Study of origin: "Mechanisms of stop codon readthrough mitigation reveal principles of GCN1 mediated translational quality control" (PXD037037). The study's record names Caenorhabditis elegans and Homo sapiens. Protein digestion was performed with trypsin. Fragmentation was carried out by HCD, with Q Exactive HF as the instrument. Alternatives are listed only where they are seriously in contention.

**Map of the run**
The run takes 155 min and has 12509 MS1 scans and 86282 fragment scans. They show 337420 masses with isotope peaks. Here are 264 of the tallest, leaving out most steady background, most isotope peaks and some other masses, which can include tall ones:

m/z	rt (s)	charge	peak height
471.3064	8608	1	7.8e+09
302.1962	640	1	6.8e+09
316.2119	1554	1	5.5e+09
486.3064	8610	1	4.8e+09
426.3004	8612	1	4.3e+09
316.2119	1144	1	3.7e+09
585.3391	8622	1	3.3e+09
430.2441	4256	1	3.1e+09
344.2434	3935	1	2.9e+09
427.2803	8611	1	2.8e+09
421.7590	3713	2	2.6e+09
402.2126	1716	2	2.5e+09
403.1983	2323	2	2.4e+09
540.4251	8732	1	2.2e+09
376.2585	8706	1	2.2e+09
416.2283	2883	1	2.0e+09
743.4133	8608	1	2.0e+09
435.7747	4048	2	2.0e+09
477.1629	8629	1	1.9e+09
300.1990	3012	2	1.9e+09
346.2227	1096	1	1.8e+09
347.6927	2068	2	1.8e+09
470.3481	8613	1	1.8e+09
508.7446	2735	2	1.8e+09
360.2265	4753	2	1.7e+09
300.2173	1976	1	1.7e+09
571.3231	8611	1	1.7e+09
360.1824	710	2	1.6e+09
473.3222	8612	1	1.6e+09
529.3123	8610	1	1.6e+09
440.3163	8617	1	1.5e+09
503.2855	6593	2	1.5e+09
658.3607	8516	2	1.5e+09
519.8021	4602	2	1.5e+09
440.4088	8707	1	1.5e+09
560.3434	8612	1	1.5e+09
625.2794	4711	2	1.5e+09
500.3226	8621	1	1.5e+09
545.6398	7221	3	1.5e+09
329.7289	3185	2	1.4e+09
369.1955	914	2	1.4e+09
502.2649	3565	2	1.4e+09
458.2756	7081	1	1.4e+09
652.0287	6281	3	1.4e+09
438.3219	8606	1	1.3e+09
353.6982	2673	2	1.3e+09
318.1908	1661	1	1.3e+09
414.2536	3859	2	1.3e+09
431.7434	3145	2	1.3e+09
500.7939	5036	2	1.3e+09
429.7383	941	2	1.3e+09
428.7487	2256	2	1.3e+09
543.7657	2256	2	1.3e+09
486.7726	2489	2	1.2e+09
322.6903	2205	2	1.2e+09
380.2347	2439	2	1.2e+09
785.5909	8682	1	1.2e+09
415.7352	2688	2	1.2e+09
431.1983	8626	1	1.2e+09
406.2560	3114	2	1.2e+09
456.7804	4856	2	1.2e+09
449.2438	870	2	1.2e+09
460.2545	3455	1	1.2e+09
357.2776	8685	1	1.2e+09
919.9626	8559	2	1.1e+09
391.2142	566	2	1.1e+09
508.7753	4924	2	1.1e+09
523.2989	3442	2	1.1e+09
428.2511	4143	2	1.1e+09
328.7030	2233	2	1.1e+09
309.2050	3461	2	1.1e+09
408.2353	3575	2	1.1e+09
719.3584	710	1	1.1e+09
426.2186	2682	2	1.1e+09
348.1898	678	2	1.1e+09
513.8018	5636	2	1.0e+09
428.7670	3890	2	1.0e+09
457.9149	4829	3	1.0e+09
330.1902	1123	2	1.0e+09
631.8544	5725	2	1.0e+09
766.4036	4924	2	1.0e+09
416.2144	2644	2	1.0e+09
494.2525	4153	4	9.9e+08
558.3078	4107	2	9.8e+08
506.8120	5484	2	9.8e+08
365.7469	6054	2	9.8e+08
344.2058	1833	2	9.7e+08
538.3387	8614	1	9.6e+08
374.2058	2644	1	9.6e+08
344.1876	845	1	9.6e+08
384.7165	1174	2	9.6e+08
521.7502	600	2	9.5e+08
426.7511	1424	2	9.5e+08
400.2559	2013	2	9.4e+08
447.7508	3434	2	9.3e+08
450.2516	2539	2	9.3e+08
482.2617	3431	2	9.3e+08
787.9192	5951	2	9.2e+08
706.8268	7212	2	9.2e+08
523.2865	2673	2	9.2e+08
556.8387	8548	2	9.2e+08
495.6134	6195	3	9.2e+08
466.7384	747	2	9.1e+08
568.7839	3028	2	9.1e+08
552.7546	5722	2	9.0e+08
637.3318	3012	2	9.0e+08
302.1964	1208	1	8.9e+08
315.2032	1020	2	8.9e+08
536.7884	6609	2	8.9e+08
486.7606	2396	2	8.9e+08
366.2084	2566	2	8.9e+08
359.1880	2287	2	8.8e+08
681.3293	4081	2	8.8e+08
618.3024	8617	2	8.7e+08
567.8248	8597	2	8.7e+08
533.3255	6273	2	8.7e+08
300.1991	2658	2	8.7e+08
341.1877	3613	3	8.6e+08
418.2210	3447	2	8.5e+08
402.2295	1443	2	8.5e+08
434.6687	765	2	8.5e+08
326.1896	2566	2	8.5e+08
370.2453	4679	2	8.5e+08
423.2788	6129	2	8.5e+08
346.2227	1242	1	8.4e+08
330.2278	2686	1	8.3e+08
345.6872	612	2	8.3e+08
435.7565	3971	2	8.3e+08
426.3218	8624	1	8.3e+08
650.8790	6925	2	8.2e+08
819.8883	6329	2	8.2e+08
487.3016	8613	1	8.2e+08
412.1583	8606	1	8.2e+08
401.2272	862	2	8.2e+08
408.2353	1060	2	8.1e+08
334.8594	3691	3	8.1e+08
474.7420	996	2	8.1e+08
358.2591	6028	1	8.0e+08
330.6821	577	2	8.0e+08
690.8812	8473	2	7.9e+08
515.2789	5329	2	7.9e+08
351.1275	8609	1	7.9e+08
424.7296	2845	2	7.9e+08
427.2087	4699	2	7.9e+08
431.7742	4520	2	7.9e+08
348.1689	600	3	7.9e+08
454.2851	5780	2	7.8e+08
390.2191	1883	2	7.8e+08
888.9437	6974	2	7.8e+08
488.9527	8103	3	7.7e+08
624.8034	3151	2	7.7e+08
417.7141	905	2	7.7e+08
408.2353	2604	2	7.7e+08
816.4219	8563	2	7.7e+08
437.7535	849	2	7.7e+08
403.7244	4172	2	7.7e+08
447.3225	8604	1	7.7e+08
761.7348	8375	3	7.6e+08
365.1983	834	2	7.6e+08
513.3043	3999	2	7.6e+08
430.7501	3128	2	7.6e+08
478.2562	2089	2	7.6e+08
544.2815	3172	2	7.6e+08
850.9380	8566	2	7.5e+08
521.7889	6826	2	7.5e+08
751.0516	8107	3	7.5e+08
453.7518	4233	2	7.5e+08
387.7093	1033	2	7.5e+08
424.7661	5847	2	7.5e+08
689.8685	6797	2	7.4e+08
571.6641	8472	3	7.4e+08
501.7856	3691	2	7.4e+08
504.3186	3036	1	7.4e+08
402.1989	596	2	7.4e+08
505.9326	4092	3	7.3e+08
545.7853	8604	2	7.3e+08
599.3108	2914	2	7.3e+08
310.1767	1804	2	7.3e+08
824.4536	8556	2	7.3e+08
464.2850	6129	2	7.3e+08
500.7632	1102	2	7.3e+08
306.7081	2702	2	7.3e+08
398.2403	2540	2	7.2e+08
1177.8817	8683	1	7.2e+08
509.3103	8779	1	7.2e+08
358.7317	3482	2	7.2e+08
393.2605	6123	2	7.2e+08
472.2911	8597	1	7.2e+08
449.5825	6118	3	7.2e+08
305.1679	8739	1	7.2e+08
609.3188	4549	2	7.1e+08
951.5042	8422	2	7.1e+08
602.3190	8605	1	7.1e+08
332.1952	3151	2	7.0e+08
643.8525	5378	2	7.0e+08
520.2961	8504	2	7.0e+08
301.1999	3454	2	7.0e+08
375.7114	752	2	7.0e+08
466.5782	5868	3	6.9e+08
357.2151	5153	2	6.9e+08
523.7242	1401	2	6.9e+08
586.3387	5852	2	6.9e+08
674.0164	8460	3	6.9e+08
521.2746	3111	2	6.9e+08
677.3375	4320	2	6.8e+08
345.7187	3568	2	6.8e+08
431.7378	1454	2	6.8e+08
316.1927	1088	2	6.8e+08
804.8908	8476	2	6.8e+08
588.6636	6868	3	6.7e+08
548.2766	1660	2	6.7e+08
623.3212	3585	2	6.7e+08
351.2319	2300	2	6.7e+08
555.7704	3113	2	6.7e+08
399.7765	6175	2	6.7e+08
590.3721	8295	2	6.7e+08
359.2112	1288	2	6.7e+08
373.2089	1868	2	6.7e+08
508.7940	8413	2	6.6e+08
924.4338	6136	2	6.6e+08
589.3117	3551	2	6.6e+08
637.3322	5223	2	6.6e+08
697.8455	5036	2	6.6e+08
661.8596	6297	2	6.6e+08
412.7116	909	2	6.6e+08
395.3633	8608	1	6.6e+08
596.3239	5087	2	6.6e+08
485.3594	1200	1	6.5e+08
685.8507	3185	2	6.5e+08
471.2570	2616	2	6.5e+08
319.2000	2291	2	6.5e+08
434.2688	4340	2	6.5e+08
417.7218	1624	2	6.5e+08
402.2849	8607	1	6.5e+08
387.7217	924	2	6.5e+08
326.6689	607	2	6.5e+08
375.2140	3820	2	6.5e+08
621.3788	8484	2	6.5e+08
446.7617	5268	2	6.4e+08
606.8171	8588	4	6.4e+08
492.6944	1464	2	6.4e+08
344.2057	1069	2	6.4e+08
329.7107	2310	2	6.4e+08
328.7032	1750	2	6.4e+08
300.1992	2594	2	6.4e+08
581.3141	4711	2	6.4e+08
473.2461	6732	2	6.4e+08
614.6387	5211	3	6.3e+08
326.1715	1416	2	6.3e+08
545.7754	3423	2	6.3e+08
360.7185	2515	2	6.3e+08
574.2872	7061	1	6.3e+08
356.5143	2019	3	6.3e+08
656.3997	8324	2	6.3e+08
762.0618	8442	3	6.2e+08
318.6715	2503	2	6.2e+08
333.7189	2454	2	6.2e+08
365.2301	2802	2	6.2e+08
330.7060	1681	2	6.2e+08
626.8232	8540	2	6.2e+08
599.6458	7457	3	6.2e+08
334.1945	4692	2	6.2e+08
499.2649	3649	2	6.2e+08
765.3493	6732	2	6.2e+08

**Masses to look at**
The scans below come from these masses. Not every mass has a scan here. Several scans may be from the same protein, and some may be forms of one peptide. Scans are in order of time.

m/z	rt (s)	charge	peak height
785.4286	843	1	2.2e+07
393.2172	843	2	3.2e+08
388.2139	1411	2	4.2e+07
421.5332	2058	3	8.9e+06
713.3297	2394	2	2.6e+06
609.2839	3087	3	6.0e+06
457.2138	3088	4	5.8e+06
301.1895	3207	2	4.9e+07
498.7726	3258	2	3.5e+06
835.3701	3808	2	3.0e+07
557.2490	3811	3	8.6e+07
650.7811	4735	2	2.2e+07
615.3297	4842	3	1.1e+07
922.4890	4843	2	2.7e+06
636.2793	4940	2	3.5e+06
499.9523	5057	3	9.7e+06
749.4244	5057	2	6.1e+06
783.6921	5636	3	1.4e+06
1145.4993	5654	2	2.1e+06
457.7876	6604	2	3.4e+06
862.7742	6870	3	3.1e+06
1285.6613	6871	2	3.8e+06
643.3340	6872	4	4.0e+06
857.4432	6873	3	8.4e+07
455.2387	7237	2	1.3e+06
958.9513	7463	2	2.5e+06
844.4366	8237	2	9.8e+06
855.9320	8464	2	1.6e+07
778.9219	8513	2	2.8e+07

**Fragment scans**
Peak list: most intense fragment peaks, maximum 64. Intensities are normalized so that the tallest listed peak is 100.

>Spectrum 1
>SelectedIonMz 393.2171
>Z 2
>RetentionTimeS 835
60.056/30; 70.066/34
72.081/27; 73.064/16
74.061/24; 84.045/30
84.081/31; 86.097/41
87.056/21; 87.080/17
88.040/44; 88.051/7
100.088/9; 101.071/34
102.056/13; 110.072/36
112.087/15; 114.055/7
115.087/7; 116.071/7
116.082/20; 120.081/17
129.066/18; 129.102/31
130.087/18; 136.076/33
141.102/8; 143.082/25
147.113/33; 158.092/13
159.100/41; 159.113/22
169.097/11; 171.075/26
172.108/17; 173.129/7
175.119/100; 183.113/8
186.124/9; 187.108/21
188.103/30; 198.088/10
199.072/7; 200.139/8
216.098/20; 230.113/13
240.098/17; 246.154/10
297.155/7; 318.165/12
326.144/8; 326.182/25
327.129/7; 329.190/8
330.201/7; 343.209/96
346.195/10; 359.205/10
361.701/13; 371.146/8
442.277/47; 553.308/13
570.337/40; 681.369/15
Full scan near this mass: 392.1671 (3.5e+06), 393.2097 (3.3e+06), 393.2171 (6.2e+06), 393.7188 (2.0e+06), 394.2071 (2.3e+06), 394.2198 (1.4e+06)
Best candidate: NTQVPAR - 0.99
From: Cytochrome b-c1 complex subunit Rieske, mitochondrial (isp-1, O44512)
Marked peaks: 175.119 (y1) | 246.154 (y2) | 343.209 (y3) | 442.277 (y4) | 570.337 (y5) | 216.098 (b2) | 158.092 (y1-17) | 326.182 (y3-17) | 553.308 (y5-17) | 198.088 (b2-18) | 199.072 (b2-17) | 326.144 (b3-18) | 327.129 (b3-17) | 87.056 (a1) | 188.103 (a2) | 70.066 (immonium P) | 72.081 (immonium V) | 74.061 (immonium T) | 84.045 (immonium Q-17) | 101.071 (immonium Q) | 112.087 (immonium R-17)

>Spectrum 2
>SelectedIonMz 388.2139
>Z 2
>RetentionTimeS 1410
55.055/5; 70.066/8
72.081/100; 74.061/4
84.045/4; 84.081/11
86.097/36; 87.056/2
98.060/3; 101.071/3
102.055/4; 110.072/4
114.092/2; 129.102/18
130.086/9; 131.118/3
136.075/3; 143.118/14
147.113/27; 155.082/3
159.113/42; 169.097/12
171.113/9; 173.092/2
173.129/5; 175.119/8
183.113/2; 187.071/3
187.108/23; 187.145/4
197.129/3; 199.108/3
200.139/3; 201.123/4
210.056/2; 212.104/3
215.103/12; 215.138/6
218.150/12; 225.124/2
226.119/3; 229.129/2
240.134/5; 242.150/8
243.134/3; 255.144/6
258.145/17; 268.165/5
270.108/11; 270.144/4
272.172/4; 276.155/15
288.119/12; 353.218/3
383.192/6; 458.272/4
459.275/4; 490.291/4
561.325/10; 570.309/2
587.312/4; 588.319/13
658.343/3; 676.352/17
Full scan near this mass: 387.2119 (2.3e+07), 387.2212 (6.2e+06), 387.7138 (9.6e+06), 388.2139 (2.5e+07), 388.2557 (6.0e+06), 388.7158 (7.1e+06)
Best candidate: VDATIEK - 0.98
From: Probable protein disulfide-isomerase A4 (C14B9.2, P34329)
Marked peaks: 147.113 (y1) | 276.155 (y2) | 490.291 (y4) | 561.325 (y5) | 676.352 (y6) | 215.103 (b2) | 129.102 (y1-18) | 130.086 (y1-17) | 658.343 (y6-18) | 187.108 (a2) | 258.145 (a3) | 155.082 (int AT-18) | 173.092 (int AT) | 187.071 (int DA) | 187.145 (int TI-28) | 197.129 (int TI-18) | 215.138 (int TI) | 225.124 (int IE-18) | 243.134 (int IE) | 270.108 (int DAT-18) | 288.119 (int DAT) | 72.081 (immonium V) | 74.061 (immonium T) | 84.045 (immonium E-18) | 84.081 (immonium K-17) | 86.097 (immonium L/I) | 102.055 (immonium E)

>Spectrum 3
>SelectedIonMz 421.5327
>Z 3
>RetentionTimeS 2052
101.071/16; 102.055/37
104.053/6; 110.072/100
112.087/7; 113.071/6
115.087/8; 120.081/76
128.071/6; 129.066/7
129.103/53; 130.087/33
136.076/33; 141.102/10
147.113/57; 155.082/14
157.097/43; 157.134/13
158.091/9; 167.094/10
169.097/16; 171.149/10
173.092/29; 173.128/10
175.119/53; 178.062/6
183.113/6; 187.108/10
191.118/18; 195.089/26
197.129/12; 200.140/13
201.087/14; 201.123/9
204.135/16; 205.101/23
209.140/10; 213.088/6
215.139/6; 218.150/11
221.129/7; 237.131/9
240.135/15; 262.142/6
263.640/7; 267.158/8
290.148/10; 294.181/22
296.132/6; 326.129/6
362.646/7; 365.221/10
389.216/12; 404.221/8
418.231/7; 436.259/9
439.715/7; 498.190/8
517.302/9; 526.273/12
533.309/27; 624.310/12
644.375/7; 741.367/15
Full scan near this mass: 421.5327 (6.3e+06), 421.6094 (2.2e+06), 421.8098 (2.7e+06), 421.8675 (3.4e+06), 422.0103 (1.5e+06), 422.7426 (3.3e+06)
Best candidate: TMGHTSDPAAFK - 0.90
From: Probable protein disulfide-isomerase A4 (C14B9.2, P34329)
Marked peaks: 147.113 (y1) | 294.181 (y2) | 365.221 (y3) | 183.113 (y3^2) | 436.259 (y4) | 533.309 (y5) | 267.158 (y5^2) | 129.103 (y1-18) | 130.087 (y1-17) | 205.101 (a2) | 240.135 (int PAA) | 290.148 (int AAF) | 326.129 (int MGH) | 104.053 (immonium M) | 110.072 (immonium H) | 120.081 (immonium F)

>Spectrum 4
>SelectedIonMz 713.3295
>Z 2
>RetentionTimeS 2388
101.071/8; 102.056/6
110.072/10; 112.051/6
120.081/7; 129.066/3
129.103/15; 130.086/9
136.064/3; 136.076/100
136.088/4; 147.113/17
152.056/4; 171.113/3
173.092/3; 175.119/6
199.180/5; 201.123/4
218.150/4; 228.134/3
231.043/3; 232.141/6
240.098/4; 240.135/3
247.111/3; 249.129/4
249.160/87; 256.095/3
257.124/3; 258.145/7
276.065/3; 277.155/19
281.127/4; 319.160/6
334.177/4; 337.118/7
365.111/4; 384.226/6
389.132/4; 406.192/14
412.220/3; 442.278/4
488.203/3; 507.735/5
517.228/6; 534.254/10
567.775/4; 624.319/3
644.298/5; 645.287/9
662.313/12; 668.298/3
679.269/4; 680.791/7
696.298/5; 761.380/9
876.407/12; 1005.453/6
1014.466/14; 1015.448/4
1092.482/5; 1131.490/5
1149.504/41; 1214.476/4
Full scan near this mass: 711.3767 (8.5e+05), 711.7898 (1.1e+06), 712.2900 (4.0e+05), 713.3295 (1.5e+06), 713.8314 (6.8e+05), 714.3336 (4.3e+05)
Best candidate: YLGSEDVQQSGDK - 0.99
From: leucine--tRNA ligase (lars-2, Q23511)
Marked peaks: 147.113 (y1) | 319.160 (y3) | 406.192 (y4) | 534.254 (y5) | 662.313 (y6) | 761.380 (y7) | 876.407 (y8) | 1005.453 (y9) | 1092.482 (y10) | 1149.504 (y11) | 277.155 (b2) | 334.177 (b3) | 129.103 (y1-18) | 130.086 (y1-17) | 517.228 (y5-17) | 644.298 (y6-18) | 645.287 (y6-17) | 1131.490 (y11-18) | 249.160 (a2) | 171.113 (int LG) | 228.134 (int VQ) | 240.135 (int LGS-18) | 257.124 (int QQ) | 258.145 (int LGS) | 389.132 (int GSED) | 101.071 (immonium Q) | 102.056 (immonium E) | 136.076 (immonium Y)

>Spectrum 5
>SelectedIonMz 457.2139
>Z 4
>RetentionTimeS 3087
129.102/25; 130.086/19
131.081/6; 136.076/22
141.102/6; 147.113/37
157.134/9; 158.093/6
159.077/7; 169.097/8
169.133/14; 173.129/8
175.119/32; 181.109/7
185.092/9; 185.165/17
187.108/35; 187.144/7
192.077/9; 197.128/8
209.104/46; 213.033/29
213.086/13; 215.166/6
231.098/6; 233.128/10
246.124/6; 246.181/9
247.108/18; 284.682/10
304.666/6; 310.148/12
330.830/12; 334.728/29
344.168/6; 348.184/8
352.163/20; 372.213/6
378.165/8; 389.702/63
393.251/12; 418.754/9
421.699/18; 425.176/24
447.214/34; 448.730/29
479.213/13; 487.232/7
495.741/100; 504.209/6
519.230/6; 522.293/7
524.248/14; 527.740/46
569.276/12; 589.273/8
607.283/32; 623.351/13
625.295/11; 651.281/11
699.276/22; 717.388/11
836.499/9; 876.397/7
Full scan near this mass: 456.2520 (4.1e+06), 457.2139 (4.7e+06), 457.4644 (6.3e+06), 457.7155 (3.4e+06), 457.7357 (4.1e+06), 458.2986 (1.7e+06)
Best candidate: AHTDVTFPDM(ox)SNYRR - 0.99
From: Cytochrome b-c1 complex subunit Rieske, mitochondrial (isp-1, O44512)
Marked peaks: 175.119 (y1) | 304.666 (y4^2) | 348.184 (y5^2) | 421.699 (y6^2) | 479.213 (y7^2) | 527.740 (y8^2) | 352.163 (y8^3) | 209.104 (b2) | 310.148 (b3) | 425.176 (b4) | 524.248 (b5) | 625.295 (b6) | 158.093 (y1-17) | 389.702 (y6-64^2) | 447.214 (y7-64^2) | 495.741 (y8-64^2) | 519.230 (y8-17^2) | 607.283 (b6-18) | 181.109 (a2) | 136.076 (immonium Y)

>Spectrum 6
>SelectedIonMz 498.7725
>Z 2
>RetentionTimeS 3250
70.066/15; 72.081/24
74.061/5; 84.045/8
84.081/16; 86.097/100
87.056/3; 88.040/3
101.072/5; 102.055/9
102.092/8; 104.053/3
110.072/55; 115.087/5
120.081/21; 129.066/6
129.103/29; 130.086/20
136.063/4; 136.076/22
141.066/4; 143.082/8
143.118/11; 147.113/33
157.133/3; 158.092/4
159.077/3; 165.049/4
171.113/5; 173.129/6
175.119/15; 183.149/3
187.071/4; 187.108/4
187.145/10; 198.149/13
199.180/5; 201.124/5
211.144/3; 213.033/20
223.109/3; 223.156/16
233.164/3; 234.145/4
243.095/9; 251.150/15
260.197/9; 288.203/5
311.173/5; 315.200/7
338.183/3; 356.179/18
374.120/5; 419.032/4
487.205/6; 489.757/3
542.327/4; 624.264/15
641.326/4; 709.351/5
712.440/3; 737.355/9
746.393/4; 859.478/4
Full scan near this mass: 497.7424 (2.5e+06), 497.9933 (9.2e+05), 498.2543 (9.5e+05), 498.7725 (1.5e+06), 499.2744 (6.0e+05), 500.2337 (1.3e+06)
Best candidate: HLDEELLK - 0.99
From: Cohesin subunit scc-3 (scc-3, Q19555)
Marked peaks: 147.113 (y1) | 260.197 (y2) | 746.393 (y6) | 859.478 (y7) | 251.150 (b2) | 624.264 (b5) | 129.103 (y1-18) | 130.086 (y1-17) | 223.156 (a2) | 338.183 (a3) | 374.120 (int DEE) | 487.205 (int LDEE) | 84.045 (immonium E-18) | 84.081 (immonium K-17) | 86.097 (immonium L/I) | 88.040 (immonium D) | 102.055 (immonium E) | 110.072 (immonium H)

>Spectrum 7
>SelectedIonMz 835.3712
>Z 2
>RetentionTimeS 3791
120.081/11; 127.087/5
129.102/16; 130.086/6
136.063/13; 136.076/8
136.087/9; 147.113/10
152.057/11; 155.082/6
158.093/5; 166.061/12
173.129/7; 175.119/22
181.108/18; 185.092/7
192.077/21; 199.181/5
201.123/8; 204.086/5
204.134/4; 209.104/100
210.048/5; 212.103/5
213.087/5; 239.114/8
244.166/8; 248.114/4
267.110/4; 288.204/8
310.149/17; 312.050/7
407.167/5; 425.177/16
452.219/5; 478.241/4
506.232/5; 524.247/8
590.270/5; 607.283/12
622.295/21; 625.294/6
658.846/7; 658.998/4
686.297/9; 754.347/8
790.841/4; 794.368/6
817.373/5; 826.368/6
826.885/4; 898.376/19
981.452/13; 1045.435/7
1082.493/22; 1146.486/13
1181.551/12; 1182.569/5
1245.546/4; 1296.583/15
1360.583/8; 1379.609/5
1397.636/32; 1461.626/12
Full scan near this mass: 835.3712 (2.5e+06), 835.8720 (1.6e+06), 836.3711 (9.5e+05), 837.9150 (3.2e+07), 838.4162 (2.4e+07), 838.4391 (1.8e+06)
Compared with scan 5, the neutral mass is about 156.10 Da lighter. The peaks in common include that scan's b2, b3, b4, b5, b6 and y1.
Best candidate: AHTDVTFPDM(ox)SNYR - 0.98
From: Cytochrome b-c1 complex subunit Rieske, mitochondrial (isp-1, O44512)
Marked peaks: 175.119 (y1) | 452.219 (y3) | 686.297 (y5) | 898.376 (y7) | 1045.435 (y8) | 1146.486 (y9) | 1245.546 (y10) | 1360.583 (y11) | 1461.626 (y12) | 209.104 (b2) | 310.149 (b3) | 425.177 (b4) | 524.247 (b5) | 625.294 (b6) | 158.093 (y1-17) | 622.295 (y5-64) | 1082.493 (y9-64) | 1181.551 (y10-64) | 1296.583 (y11-64) | 1397.636 (y12-64) | 790.841 (y13-18^2) | 407.167 (b4-18) | 506.232 (b5-18) | 607.283 (b6-18) | 754.347 (b7-18) | 181.108 (a2) | 826.368 (p-18^2) | 173.129 (int VT-28) | 185.092 (int PD-28) | 201.123 (int VT) | 213.087 (int PD) | 239.114 (int HT) | 120.081 (immonium F) | 136.076 (immonium Y)

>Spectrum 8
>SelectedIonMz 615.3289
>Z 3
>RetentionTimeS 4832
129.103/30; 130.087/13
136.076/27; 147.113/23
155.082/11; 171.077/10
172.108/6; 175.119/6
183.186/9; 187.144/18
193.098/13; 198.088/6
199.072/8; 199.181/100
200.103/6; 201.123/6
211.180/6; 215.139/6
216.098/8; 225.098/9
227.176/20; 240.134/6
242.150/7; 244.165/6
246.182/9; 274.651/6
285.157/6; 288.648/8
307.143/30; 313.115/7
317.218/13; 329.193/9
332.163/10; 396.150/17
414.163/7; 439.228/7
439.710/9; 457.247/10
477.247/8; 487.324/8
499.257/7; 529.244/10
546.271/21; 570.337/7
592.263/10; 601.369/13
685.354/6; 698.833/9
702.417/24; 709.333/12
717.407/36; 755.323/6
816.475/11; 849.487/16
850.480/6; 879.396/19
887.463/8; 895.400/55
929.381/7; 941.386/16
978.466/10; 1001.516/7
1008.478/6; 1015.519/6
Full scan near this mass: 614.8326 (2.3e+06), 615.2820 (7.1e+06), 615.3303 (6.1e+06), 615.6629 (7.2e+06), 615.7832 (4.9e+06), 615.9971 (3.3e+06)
Best candidate: QAAVSHSTGGVFTNGLAVK - 0.99
From: Cytochrome b-c1 complex subunit Rieske, mitochondrial (isp-1, O44512)
Marked peaks: 147.113 (y1) | 246.182 (y2) | 317.218 (y3) | 487.324 (y5) | 244.165 (y5^2) | 601.369 (y6) | 702.417 (y7) | 849.487 (y8) | 200.103 (b2) | 457.247 (b5) | 129.103 (y1-18) | 130.087 (y1-17) | 439.228 (b5-18) | 288.648 (b6-18^2) | 332.163 (b7-18^2) | 879.396 (b10-17) | 439.710 (b10-18^2) | 978.466 (b11-17) | 698.833 (b15-18^2) | 172.108 (a2) | 198.088 (int TGG-18) | 216.098 (int TGG) | 242.150 (int AAV) | 285.157 (int NGL)

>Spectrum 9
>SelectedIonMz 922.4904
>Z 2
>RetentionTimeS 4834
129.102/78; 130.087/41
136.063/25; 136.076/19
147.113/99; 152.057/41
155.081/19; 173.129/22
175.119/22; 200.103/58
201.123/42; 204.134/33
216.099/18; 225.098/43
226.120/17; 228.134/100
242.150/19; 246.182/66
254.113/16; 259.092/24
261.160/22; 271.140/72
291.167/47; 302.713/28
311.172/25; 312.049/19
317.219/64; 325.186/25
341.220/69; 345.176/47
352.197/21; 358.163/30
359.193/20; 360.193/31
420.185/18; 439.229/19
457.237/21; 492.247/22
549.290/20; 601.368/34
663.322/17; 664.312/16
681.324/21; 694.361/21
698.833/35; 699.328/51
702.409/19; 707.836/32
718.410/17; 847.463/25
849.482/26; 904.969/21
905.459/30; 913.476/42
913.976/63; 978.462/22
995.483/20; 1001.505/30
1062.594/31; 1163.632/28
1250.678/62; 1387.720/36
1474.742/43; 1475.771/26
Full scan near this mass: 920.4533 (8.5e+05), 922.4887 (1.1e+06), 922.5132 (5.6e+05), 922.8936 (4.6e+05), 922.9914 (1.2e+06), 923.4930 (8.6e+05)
Same neutral mass as scan 8, at another charge and at about the same time. The peaks in common include scan 8's b2, b5, y1, y2, y3, y6, y7 and y8.
Best candidate: QAAVSHSTGGVFTNGLAVK - 0.99
From: Cytochrome b-c1 complex subunit Rieske, mitochondrial (isp-1, O44512)
Marked peaks: 147.113 (y1) | 246.182 (y2) | 317.219 (y3) | 601.368 (y6) | 702.409 (y7) | 849.482 (y8) | 1062.594 (y11) | 1163.632 (y12) | 1250.678 (y13) | 1387.720 (y14) | 694.361 (y14^2) | 1474.742 (y15) | 200.103 (b2) | 271.140 (b3) | 457.237 (b5) | 681.324 (b7) | 995.483 (b11) | 707.836 (b15^2) | 129.102 (y1-18) | 130.087 (y1-17) | 254.113 (b3-17) | 352.197 (b4-18) | 439.229 (b5-18) | 663.322 (b7-18) | 664.312 (b7-17) | 978.462 (b11-17) | 698.833 (b15-18^2) | 699.328 (b15-17^2) | 913.476 (p-18^2) | 913.976 (p-17^2) | 216.099 (int TN) | 225.098 (int SH) | 242.150 (int AAV) | 341.220 (int GLAV) | 420.185 (int FTNG)

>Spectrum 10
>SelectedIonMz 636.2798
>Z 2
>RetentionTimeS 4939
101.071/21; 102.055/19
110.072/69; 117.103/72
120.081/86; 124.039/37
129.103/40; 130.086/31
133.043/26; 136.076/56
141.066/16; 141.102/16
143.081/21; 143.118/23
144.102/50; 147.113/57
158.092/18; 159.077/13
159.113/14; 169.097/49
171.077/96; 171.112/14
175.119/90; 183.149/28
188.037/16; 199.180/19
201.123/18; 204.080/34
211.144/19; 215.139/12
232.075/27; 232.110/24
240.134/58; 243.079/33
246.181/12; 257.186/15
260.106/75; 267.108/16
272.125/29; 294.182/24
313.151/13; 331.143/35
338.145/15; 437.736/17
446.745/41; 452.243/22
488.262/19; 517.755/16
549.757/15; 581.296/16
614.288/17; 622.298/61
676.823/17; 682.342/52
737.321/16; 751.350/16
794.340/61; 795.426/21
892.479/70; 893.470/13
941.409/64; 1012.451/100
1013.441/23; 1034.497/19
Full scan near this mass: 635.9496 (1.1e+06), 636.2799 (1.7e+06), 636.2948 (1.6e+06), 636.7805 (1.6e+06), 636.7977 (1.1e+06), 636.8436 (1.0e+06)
Best candidate: VC(cam)AFGDFNADR - 0.99
From: Protein linkin (lnkn-1, P30639)
Marked peaks: 175.119 (y1) | 622.298 (y5) | 737.321 (y6) | 794.340 (y7) | 941.409 (y8) | 1012.451 (y9) | 260.106 (b2) | 331.143 (b3) | 158.092 (y1-17) | 232.110 (a2) | 120.081 (immonium F) | 133.043 (immonium C(cam))

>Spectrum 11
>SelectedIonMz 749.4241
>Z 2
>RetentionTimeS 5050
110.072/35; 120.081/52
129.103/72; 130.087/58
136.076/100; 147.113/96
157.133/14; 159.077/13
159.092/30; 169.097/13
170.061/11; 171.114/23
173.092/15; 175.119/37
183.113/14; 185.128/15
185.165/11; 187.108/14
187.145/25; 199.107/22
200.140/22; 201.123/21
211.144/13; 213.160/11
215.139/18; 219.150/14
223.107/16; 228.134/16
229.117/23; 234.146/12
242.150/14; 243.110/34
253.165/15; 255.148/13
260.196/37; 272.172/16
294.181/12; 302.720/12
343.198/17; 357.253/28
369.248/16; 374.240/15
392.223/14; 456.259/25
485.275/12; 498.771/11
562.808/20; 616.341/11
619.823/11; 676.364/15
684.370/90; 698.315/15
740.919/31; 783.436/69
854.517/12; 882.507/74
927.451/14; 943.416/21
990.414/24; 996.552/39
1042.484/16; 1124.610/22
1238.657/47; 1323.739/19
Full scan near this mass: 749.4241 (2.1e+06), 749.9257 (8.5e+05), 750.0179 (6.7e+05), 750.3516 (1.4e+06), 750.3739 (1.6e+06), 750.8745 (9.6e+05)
Best candidate: LRADLDVVNQNIK - 0.99
From: TOM1-like protein 2 (tmyb-1, Q95QX5)
Marked peaks: 147.113 (y1) | 260.196 (y2) | 374.240 (y3) | 616.341 (y5) | 456.259 (b4) | 684.370 (b6) | 783.436 (b7) | 392.223 (b7^2) | 882.507 (b8) | 996.552 (b9) | 498.771 (b9^2) | 1124.610 (b10) | 562.808 (b10^2) | 1238.657 (b11) | 619.823 (b11^2) | 676.364 (b12^2) | 129.103 (y1-18) | 130.087 (y1-17) | 485.275 (y4-17) | 253.165 (b2-17) | 854.517 (a8) | 740.919 (p-17^2) | 200.140 (int NI-28) | 201.123 (int DL-28) | 228.134 (int NI) | 229.117 (int DL) | 243.110 (int NQ)

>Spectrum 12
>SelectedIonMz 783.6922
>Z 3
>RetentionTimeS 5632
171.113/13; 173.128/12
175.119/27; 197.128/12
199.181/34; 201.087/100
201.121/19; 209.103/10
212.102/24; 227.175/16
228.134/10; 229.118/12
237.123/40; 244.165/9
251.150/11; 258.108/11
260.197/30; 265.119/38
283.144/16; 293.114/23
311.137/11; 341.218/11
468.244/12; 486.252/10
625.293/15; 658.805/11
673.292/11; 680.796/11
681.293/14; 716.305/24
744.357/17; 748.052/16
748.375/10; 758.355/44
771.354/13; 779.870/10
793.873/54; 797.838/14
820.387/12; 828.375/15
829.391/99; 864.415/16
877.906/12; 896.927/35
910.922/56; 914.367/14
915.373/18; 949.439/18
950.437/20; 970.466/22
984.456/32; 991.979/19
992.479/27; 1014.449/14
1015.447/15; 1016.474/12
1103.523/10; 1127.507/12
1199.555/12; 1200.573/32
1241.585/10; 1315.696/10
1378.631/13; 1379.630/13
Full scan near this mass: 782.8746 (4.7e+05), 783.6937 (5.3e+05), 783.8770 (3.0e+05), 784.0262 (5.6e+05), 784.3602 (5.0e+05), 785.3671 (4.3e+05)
Best candidate: LLNQEHEFETHHAAYFYEA - 0.99
From: Vitellogenin-1 (vit-1, P55155)
Marked peaks: 227.175 (b2) | 341.218 (b3) | 864.415 (b7) | 1241.585 (b10) | 1378.631 (b11) | 758.355 (b12^2) | 793.873 (b13^2) | 829.391 (b14^2) | 910.922 (b15^2) | 984.456 (b16^2) | 201.087 (y2-18) | 820.387 (b14-18^2) | 199.181 (a2) | 1379.630 (b11+i)

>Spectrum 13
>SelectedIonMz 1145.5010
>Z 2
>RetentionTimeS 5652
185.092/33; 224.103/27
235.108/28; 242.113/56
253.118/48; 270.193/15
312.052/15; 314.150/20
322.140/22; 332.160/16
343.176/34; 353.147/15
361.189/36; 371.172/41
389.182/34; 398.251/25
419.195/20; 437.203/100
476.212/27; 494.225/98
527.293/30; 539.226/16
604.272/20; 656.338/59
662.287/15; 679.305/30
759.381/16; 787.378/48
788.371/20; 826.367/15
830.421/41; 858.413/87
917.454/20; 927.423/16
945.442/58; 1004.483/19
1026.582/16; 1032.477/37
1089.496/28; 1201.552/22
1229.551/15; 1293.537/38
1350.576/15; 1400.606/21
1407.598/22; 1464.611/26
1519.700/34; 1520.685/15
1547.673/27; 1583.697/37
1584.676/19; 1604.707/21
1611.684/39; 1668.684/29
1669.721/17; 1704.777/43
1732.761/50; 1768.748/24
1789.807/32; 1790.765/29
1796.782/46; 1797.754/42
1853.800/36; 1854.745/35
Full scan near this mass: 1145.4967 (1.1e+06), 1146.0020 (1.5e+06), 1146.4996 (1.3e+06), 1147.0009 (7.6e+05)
Best candidate: RLQEEMASSGGM(ox)GGGFGQGPSFS - 0.99
From: Mitochondrial import inner membrane translocase subunit tim-13 (tin-13, O45319)
Marked peaks: 253.118 (y2) | 437.203 (y4) | 494.225 (y5) | 679.305 (y7) | 826.367 (y8) | 270.193 (b2) | 398.251 (b3) | 527.293 (b4) | 656.338 (b5) | 787.378 (b6) | 858.413 (b7) | 945.442 (b8) | 1032.477 (b9) | 1089.496 (b10) | 1350.576 (b13) | 1407.598 (b14) | 1464.611 (b15) | 1611.684 (b16) | 1796.782 (b18) | 1853.800 (b19) | 235.108 (y2-18) | 322.140 (y3-18) | 419.195 (y4-18) | 476.212 (y5-18) | 604.272 (y6-18) | 1229.551 (b12-64) | 1604.707 (b17-64) | 1732.761 (b18-64) | 759.381 (a6) | 830.421 (a7) | 917.454 (a8) | 1004.483 (a9) | 1583.697 (a16) | 185.092 (int PS) | 224.103 (int GPS-18) | 242.113 (int GPS) | 314.150 (int PSF-18) | 332.160 (int PSF) | 389.182 (int GPSF)

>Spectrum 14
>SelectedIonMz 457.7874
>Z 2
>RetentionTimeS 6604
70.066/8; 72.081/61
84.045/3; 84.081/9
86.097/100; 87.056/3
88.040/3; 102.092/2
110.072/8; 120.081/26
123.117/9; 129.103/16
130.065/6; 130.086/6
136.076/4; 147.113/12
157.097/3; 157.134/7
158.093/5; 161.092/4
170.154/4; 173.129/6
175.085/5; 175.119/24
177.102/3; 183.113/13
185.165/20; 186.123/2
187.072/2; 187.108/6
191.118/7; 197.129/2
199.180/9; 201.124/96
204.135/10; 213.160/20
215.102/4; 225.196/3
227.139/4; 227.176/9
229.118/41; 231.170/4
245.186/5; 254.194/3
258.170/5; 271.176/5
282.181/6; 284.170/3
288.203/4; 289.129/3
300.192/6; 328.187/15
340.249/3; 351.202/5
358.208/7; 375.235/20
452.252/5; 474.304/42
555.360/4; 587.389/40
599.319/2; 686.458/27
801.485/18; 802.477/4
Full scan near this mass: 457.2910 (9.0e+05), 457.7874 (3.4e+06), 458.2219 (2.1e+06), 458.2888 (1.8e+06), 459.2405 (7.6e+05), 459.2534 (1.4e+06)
Best candidate: LDVLVSIR - 0.99
From: Protein linkin (lnkn-1, P30639)
Marked peaks: 175.119 (y1) | 288.203 (y2) | 375.235 (y3) | 474.304 (y4) | 587.389 (y5) | 686.458 (y6) | 801.485 (y7) | 229.118 (b2) | 328.187 (b3) | 158.093 (y1-17) | 271.176 (y2-17) | 358.208 (y3-17) | 201.124 (a2) | 300.192 (a3) | 185.165 (int VL-28) | 187.108 (int VS) | 213.160 (int VL) | 215.102 (int DV) | 72.081 (immonium V) | 86.097 (immonium L/I) | 88.040 (immonium D)

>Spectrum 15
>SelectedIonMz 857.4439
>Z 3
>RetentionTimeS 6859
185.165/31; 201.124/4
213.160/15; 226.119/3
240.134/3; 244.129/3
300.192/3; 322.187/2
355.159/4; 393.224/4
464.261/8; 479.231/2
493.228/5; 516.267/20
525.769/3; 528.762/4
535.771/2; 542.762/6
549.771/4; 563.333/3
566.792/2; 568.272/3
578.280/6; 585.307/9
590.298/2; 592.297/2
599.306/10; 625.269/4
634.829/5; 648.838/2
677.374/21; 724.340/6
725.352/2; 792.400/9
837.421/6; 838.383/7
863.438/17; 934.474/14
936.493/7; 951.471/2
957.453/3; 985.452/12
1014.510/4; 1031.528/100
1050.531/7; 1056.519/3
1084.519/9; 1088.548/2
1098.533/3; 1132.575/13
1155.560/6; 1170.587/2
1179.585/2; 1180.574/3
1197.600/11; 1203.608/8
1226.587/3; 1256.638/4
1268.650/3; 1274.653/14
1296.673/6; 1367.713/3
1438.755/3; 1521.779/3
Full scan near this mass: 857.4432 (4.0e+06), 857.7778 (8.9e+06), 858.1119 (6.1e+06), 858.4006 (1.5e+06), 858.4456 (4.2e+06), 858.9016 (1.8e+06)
Best candidate: VISGSQQHVNFVAATPAADNVAAFR - 0.99
From: Cytochrome b-c1 complex subunit Rieske, mitochondrial (isp-1, O44512)
Marked peaks: 322.187 (y2) | 393.224 (y3) | 464.261 (y4) | 563.333 (y5) | 677.374 (y6) | 792.400 (y7) | 863.438 (y8) | 934.474 (y9) | 1031.528 (y10) | 516.267 (y10^2) | 1132.575 (y11) | 566.792 (y11^2) | 1203.608 (y12) | 1274.653 (y13) | 1179.585 (y23^2) | 213.160 (b2) | 300.192 (b3) | 837.421 (b8) | 936.493 (b9) | 1050.531 (b10) | 525.769 (b10^2) | 1197.600 (b11) | 599.306 (b11^2) | 1296.673 (b12) | 648.838 (b12^2) | 1367.713 (b13) | 1438.755 (b14) | 1014.510 (y10-17) | 1256.638 (y13-18) | 1170.587 (y23-18^2) | 1180.574 (b11-17) | 590.298 (b11-18^2) | 1521.779 (b15-18) | 185.165 (a2) | 201.124 (int IS) | 226.119 (int AAT-18) | 240.134 (int PAA) | 244.129 (int AAT) | 355.159 (int PAAD) | 568.272 (int PAADNV)

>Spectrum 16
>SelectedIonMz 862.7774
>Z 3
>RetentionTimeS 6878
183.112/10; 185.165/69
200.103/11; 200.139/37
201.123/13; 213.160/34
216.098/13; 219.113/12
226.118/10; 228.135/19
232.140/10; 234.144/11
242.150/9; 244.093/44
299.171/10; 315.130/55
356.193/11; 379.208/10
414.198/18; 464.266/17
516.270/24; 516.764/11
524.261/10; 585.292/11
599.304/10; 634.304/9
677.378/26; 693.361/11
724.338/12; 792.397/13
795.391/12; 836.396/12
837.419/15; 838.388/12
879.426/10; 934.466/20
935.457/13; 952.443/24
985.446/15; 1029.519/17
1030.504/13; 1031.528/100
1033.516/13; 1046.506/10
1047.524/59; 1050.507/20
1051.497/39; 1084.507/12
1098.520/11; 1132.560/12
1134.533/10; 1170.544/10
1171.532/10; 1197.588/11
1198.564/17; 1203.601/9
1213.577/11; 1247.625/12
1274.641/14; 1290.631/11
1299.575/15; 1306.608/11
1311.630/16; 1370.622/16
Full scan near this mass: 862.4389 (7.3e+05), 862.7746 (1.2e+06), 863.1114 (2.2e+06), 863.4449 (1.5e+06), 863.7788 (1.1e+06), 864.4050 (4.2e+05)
Best candidate: unknown

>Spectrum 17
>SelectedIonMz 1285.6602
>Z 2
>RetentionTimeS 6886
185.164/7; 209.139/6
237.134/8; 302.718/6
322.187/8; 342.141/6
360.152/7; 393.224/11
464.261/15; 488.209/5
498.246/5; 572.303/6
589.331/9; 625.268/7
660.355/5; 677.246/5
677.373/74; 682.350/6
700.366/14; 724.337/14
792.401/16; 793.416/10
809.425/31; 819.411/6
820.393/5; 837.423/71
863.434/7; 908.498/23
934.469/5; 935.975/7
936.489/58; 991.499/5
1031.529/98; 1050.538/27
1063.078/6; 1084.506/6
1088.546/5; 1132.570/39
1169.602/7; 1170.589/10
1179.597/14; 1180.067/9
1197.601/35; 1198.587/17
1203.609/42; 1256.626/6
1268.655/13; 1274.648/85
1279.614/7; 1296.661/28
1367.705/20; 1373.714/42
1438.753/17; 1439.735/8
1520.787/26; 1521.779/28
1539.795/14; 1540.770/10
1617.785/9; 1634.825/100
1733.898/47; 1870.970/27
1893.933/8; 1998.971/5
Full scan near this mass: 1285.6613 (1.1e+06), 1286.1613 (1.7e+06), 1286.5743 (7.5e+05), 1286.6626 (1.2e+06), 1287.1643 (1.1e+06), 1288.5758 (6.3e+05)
Same neutral mass as scan 15, in a different charge state and at about the same time. The peaks in common include that scan's y7, y8, y9, y10, y11, y12, y13 and y23^2.
Best candidate: VISGSQQHVNFVAATPAADNVAAFR - 0.99
From: Cytochrome b-c1 complex subunit Rieske, mitochondrial (isp-1, O44512)
Marked peaks: 322.187 (y2) | 393.224 (y3) | 464.261 (y4) | 677.373 (y6) | 792.401 (y7) | 863.434 (y8) | 934.469 (y9) | 1031.529 (y10) | 1132.570 (y11) | 1203.609 (y12) | 1274.648 (y13) | 1373.714 (y14) | 1520.787 (y15) | 1634.825 (y16) | 1733.898 (y17) | 1870.970 (y18) | 935.975 (y18^2) | 1179.597 (y23^2) | 572.303 (b6) | 700.366 (b7) | 837.423 (b8) | 936.489 (b9) | 1050.538 (b10) | 1197.601 (b11) | 1296.661 (b12) | 1367.705 (b13) | 1438.753 (b14) | 1539.795 (b15) | 1893.933 (b19) | 1198.587 (b24^2) | 660.355 (y6-17) | 1256.626 (y13-18) | 1617.785 (y16-17) | 991.499 (y19-17^2) | 1170.589 (y23-18^2) | 682.350 (b7-18) | 819.411 (b8-18) | 820.393 (b8-17) | 1521.779 (b15-18) | 185.164 (a2) | 809.425 (a8) | 908.498 (a9) | 1169.602 (a11) | 209.139 (int HV-28) | 237.134 (int HV) | 360.152 (int SGSQ) | 498.246 (int HVNF)

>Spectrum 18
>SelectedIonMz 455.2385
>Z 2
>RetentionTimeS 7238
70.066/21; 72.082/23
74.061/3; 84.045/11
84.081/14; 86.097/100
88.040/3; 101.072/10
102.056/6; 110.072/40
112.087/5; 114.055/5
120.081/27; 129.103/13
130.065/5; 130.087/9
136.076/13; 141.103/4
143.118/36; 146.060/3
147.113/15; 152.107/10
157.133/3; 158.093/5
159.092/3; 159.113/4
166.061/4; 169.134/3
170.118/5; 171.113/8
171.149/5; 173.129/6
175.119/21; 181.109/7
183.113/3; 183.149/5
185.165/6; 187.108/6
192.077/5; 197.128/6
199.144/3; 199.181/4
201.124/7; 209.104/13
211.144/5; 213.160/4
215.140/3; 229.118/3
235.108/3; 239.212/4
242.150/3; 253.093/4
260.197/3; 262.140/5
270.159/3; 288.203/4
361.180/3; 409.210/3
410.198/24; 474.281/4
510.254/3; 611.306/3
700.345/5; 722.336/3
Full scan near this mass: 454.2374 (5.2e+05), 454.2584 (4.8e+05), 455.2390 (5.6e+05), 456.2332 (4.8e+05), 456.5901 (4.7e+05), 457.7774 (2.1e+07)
Best candidate: QLGTTFDK - 0.85; alternatively something else - 0.15
From: Spindle and Kinetochore-Associated protein homolog (ska-3, Q9BI86)
Marked peaks: 147.113 (y1) | 262.140 (y2) | 409.210 (y3) | 510.254 (y4) | 611.306 (y5) | 242.150 (b2) | 129.103 (y1-18) | 130.087 (y1-17) | 101.072 (a1) | 74.061 (immonium T) | 84.045 (immonium Q-17) | 84.081 (immonium K-17) | 86.097 (immonium L/I) | 88.040 (immonium D) | 120.081 (immonium F)

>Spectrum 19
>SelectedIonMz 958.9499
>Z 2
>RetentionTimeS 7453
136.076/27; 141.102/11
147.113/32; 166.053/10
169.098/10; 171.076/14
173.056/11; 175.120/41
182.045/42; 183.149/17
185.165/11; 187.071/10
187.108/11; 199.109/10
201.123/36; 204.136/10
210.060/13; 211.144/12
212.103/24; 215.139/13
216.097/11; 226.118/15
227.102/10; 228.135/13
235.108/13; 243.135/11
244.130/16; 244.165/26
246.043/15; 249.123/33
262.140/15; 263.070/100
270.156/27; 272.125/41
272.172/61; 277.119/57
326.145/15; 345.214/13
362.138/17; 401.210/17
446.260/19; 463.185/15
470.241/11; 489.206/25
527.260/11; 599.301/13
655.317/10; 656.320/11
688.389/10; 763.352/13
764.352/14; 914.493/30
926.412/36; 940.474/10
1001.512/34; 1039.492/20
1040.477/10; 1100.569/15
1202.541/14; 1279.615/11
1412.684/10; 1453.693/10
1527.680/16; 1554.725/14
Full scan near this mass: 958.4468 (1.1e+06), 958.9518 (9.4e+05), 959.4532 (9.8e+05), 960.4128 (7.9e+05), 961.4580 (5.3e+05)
Best candidate: FELPNNYIYSDTDTPK - 0.98
From: Transthyretin-like family protein (ttr-35, Q19694)
Marked peaks: 147.113 (y1) | 244.165 (y2) | 345.214 (y3) | 763.352 (y7) | 926.412 (y8) | 1039.492 (y9) | 1202.541 (y10) | 1527.680 (y13) | 764.352 (y13^2) | 277.119 (b2) | 249.123 (a2) | 326.145 (int PNN) | 489.206 (int PNNY) | 136.076 (immonium Y)

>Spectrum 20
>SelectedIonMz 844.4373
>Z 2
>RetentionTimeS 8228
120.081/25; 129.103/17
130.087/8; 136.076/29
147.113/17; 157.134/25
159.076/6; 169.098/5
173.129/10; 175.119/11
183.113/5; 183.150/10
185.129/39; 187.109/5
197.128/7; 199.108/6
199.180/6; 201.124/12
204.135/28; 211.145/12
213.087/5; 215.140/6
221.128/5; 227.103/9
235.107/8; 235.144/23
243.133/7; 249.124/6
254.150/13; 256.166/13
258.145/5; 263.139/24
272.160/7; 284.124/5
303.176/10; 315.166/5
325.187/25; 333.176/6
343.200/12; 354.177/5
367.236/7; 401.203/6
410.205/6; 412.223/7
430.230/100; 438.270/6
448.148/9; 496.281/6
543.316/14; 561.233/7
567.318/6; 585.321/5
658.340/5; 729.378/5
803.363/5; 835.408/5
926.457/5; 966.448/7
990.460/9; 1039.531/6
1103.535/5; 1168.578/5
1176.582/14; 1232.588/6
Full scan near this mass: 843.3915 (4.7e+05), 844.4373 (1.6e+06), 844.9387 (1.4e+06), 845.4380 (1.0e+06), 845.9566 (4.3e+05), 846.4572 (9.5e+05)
Best candidate: ALASIEINM(ox)ADIPEGK - 0.99
From: Cytochrome b-c1 complex subunit Rieske, mitochondrial (isp-1, O44512)
Marked peaks: 147.113 (y1) | 204.135 (y2) | 333.176 (y3) | 430.230 (y4) | 543.316 (y5) | 658.340 (y6) | 729.378 (y7) | 990.460 (y9) | 1103.535 (y10) | 1232.588 (y11) | 185.129 (b2) | 256.166 (b3) | 343.200 (b4) | 585.321 (b6) | 129.103 (y1-18) | 130.087 (y1-17) | 187.109 (y2-17) | 315.166 (y3-18) | 412.223 (y4-18) | 926.457 (y9-64) | 1168.578 (y11-64) | 325.187 (b4-18) | 438.270 (b5-18) | 567.318 (b6-18) | 157.134 (a2) | 159.076 (int AS) | 173.129 (int SI-28) | 183.113 (int SI-18) | 183.150 (int IP-28) | 199.108 (int PE-28) | 201.124 (int SI) | 211.145 (int IP) | 215.140 (int IE-28) | 227.103 (int PE) | 243.133 (int IE) | 254.150 (int LAS-18) | 272.160 (int LAS) | 284.124 (int PEG) | 401.203 (int ASIE) | 448.148 (int NM(ox)AD)

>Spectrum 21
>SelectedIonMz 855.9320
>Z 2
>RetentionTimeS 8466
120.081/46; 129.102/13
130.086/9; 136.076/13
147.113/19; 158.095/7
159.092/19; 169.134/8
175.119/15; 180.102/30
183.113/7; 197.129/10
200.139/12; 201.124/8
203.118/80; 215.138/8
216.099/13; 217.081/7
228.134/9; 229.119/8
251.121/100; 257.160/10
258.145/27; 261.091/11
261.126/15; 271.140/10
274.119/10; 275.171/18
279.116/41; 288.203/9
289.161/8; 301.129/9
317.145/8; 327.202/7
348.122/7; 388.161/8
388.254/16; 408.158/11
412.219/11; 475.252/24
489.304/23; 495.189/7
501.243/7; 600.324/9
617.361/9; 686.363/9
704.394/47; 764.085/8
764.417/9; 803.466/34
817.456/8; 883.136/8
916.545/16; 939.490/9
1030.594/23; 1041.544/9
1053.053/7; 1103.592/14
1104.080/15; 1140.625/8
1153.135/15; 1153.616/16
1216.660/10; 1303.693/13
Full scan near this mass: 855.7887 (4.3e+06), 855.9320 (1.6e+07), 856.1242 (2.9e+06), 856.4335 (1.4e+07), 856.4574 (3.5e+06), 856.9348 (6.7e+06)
Best candidate: FMESWNLVSQTLQK - 0.99
From: Mitochondrial import inner membrane translocase subunit tim-13 (tin-13, O45319)
Marked peaks: 147.113 (y1) | 275.171 (y2) | 388.254 (y3) | 489.304 (y4) | 617.361 (y5) | 704.394 (y6) | 803.466 (y7) | 916.545 (y8) | 1030.594 (y9) | 1216.660 (y10) | 1303.693 (y11) | 279.116 (b2) | 408.158 (b3) | 495.189 (b4) | 129.102 (y1-18) | 130.086 (y1-17) | 257.160 (y2-18) | 258.145 (y2-17) | 251.121 (a2) | 197.129 (int TL-18) | 200.139 (int NL-28) | 215.138 (int TL) | 216.099 (int SQ) | 217.081 (int ES) | 228.134 (int NL) | 261.091 (int ME) | 274.119 (int SW) | 301.129 (int WN) | 317.145 (int SQT) | 327.202 (int NLV) | 348.122 (int MES) | 388.161 (int SWN) | 501.243 (int SWNL) | 120.081 (immonium F) | 159.092 (immonium W)

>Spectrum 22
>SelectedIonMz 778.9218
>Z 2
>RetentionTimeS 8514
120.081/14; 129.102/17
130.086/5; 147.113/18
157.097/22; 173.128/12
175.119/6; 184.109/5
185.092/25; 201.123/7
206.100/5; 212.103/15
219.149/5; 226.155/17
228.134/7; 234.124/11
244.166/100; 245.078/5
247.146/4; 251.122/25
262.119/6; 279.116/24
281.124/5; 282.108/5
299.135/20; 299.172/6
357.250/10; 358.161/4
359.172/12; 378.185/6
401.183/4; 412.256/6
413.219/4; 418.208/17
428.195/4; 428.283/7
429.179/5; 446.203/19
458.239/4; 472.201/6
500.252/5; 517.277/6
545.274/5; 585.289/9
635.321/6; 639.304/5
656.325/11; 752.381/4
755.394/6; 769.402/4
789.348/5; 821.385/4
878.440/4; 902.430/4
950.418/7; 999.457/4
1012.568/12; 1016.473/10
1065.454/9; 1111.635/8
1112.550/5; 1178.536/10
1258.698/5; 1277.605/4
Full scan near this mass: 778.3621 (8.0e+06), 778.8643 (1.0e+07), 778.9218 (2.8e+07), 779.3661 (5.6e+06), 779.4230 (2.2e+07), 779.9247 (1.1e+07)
Best candidate: SPNFVDELNIAIPK - 0.99
From: Protein linkin (lnkn-1, P30639)
Marked peaks: 147.113 (y1) | 244.166 (y2) | 357.250 (y3) | 428.283 (y4) | 1012.568 (y9) | 1111.635 (y10) | 1258.698 (y11) | 185.092 (b2) | 299.135 (b3) | 446.203 (b4) | 545.274 (b5) | 789.348 (b7) | 902.430 (b8) | 1016.473 (b9) | 129.102 (y1-18) | 130.086 (y1-17) | 226.155 (y2-18) | 281.124 (b3-18) | 282.108 (b3-17) | 428.195 (b4-18) | 429.179 (b4-17) | 157.097 (a2) | 418.208 (a4) | 517.277 (a5) | 184.109 (int PN-28) | 212.103 (int PN) | 219.149 (int FV-28) | 228.134 (int LN) | 234.124 (int NF-28) | 245.078 (int DE) | 247.146 (int FV) | 262.119 (int NF) | 299.172 (int NIA) | 358.161 (int DEL) | 359.172 (int PNF) | 412.256 (int LNIA) | 458.239 (int PNFV) | 472.201 (int DELN) | 120.081 (immonium F)
Another precursor seems to contribute: MFVLDEADEMLSR (2+), giving 175.119 (y1) | 279.116 (b2) | 378.185 (b3) | 635.321 (y5) | 821.385 (y7) | 1065.454 (y9) | 1178.536 (y10) | 1277.605 (y11)

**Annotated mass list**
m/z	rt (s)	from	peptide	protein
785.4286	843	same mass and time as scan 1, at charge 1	NTQVPAR	isp-1
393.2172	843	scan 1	NTQVPAR	isp-1
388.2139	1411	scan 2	VDATIEK	C14B9.2
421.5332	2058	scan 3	TMGHTSDPAAFK	C14B9.2
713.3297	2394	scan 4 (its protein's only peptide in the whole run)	YLGSEDVQQSGDK	lars-2 (rests on one peptide)
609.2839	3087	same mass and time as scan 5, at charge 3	AHTDVTFPDM(ox)SNYRR	isp-1
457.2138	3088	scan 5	AHTDVTFPDM(ox)SNYRR	isp-1
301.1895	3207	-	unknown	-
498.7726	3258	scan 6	HLDEELLK	scc-3
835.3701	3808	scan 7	AHTDVTFPDM(ox)SNYR	isp-1
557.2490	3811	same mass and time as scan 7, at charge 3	AHTDVTFPDM(ox)SNYR	isp-1
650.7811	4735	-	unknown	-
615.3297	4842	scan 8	QAAVSHSTGGVFTNGLAVK	isp-1
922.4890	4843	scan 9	QAAVSHSTGGVFTNGLAVK	isp-1
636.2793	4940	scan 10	VC(cam)AFGDFNADR	lnkn-1
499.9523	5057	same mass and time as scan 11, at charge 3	LRADLDVVNQNIK	tmyb-1
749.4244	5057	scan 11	LRADLDVVNQNIK	tmyb-1
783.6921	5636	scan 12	LLNQEHEFETHHAAYFYEA	vit-1
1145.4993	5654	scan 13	RLQEEMASSGGM(ox)GGGFGQGPSFS	tin-13
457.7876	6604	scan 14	LDVLVSIR	lnkn-1
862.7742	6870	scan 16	unknown	-
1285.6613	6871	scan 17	VISGSQQHVNFVAATPAADNVAAFR	isp-1
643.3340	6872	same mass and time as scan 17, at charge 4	VISGSQQHVNFVAATPAADNVAAFR	isp-1
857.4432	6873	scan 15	VISGSQQHVNFVAATPAADNVAAFR	isp-1
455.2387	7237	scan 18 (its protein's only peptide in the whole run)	QLGTTFDK	ska-3 (rests on one peptide)
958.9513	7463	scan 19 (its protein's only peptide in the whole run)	FELPNNYIYSDTDTPK	ttr-35 (rests on one peptide)
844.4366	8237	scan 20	ALASIEINM(ox)ADIPEGK	isp-1
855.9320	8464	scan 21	FMESWNLVSQTLQK	tin-13
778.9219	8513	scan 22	SPNFVDELNIAIPK	lnkn-1

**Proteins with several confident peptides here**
- Scans 1, 5, 7, 8, 9, 15, 17 and 20: 6 peptides of Cytochrome b-c1 complex subunit Rieske, mitochondrial (isp-1, O44512). These scans cover residues 14-38, 51-69, 79-93, 98-104 and 149-164 of its 276 residues.
- Scans 2 and 3: 2 peptides of Probable protein disulfide-isomerase A4 (C14B9.2, P34329). These scans cover residues 205-211 and 305-316 of its 618 residues.
- Scans 10, 14 and 22: 3 peptides of Protein linkin (lnkn-1, P30639). These scans cover residues 31-41, 102-109 and 496-509 of its 599 residues.
- Scans 13 and 21: 2 peptides of Mitochondrial import inner membrane translocase subunit tim-13 (tin-13, O45319). These scans cover residues 72-108 of its 108 residues.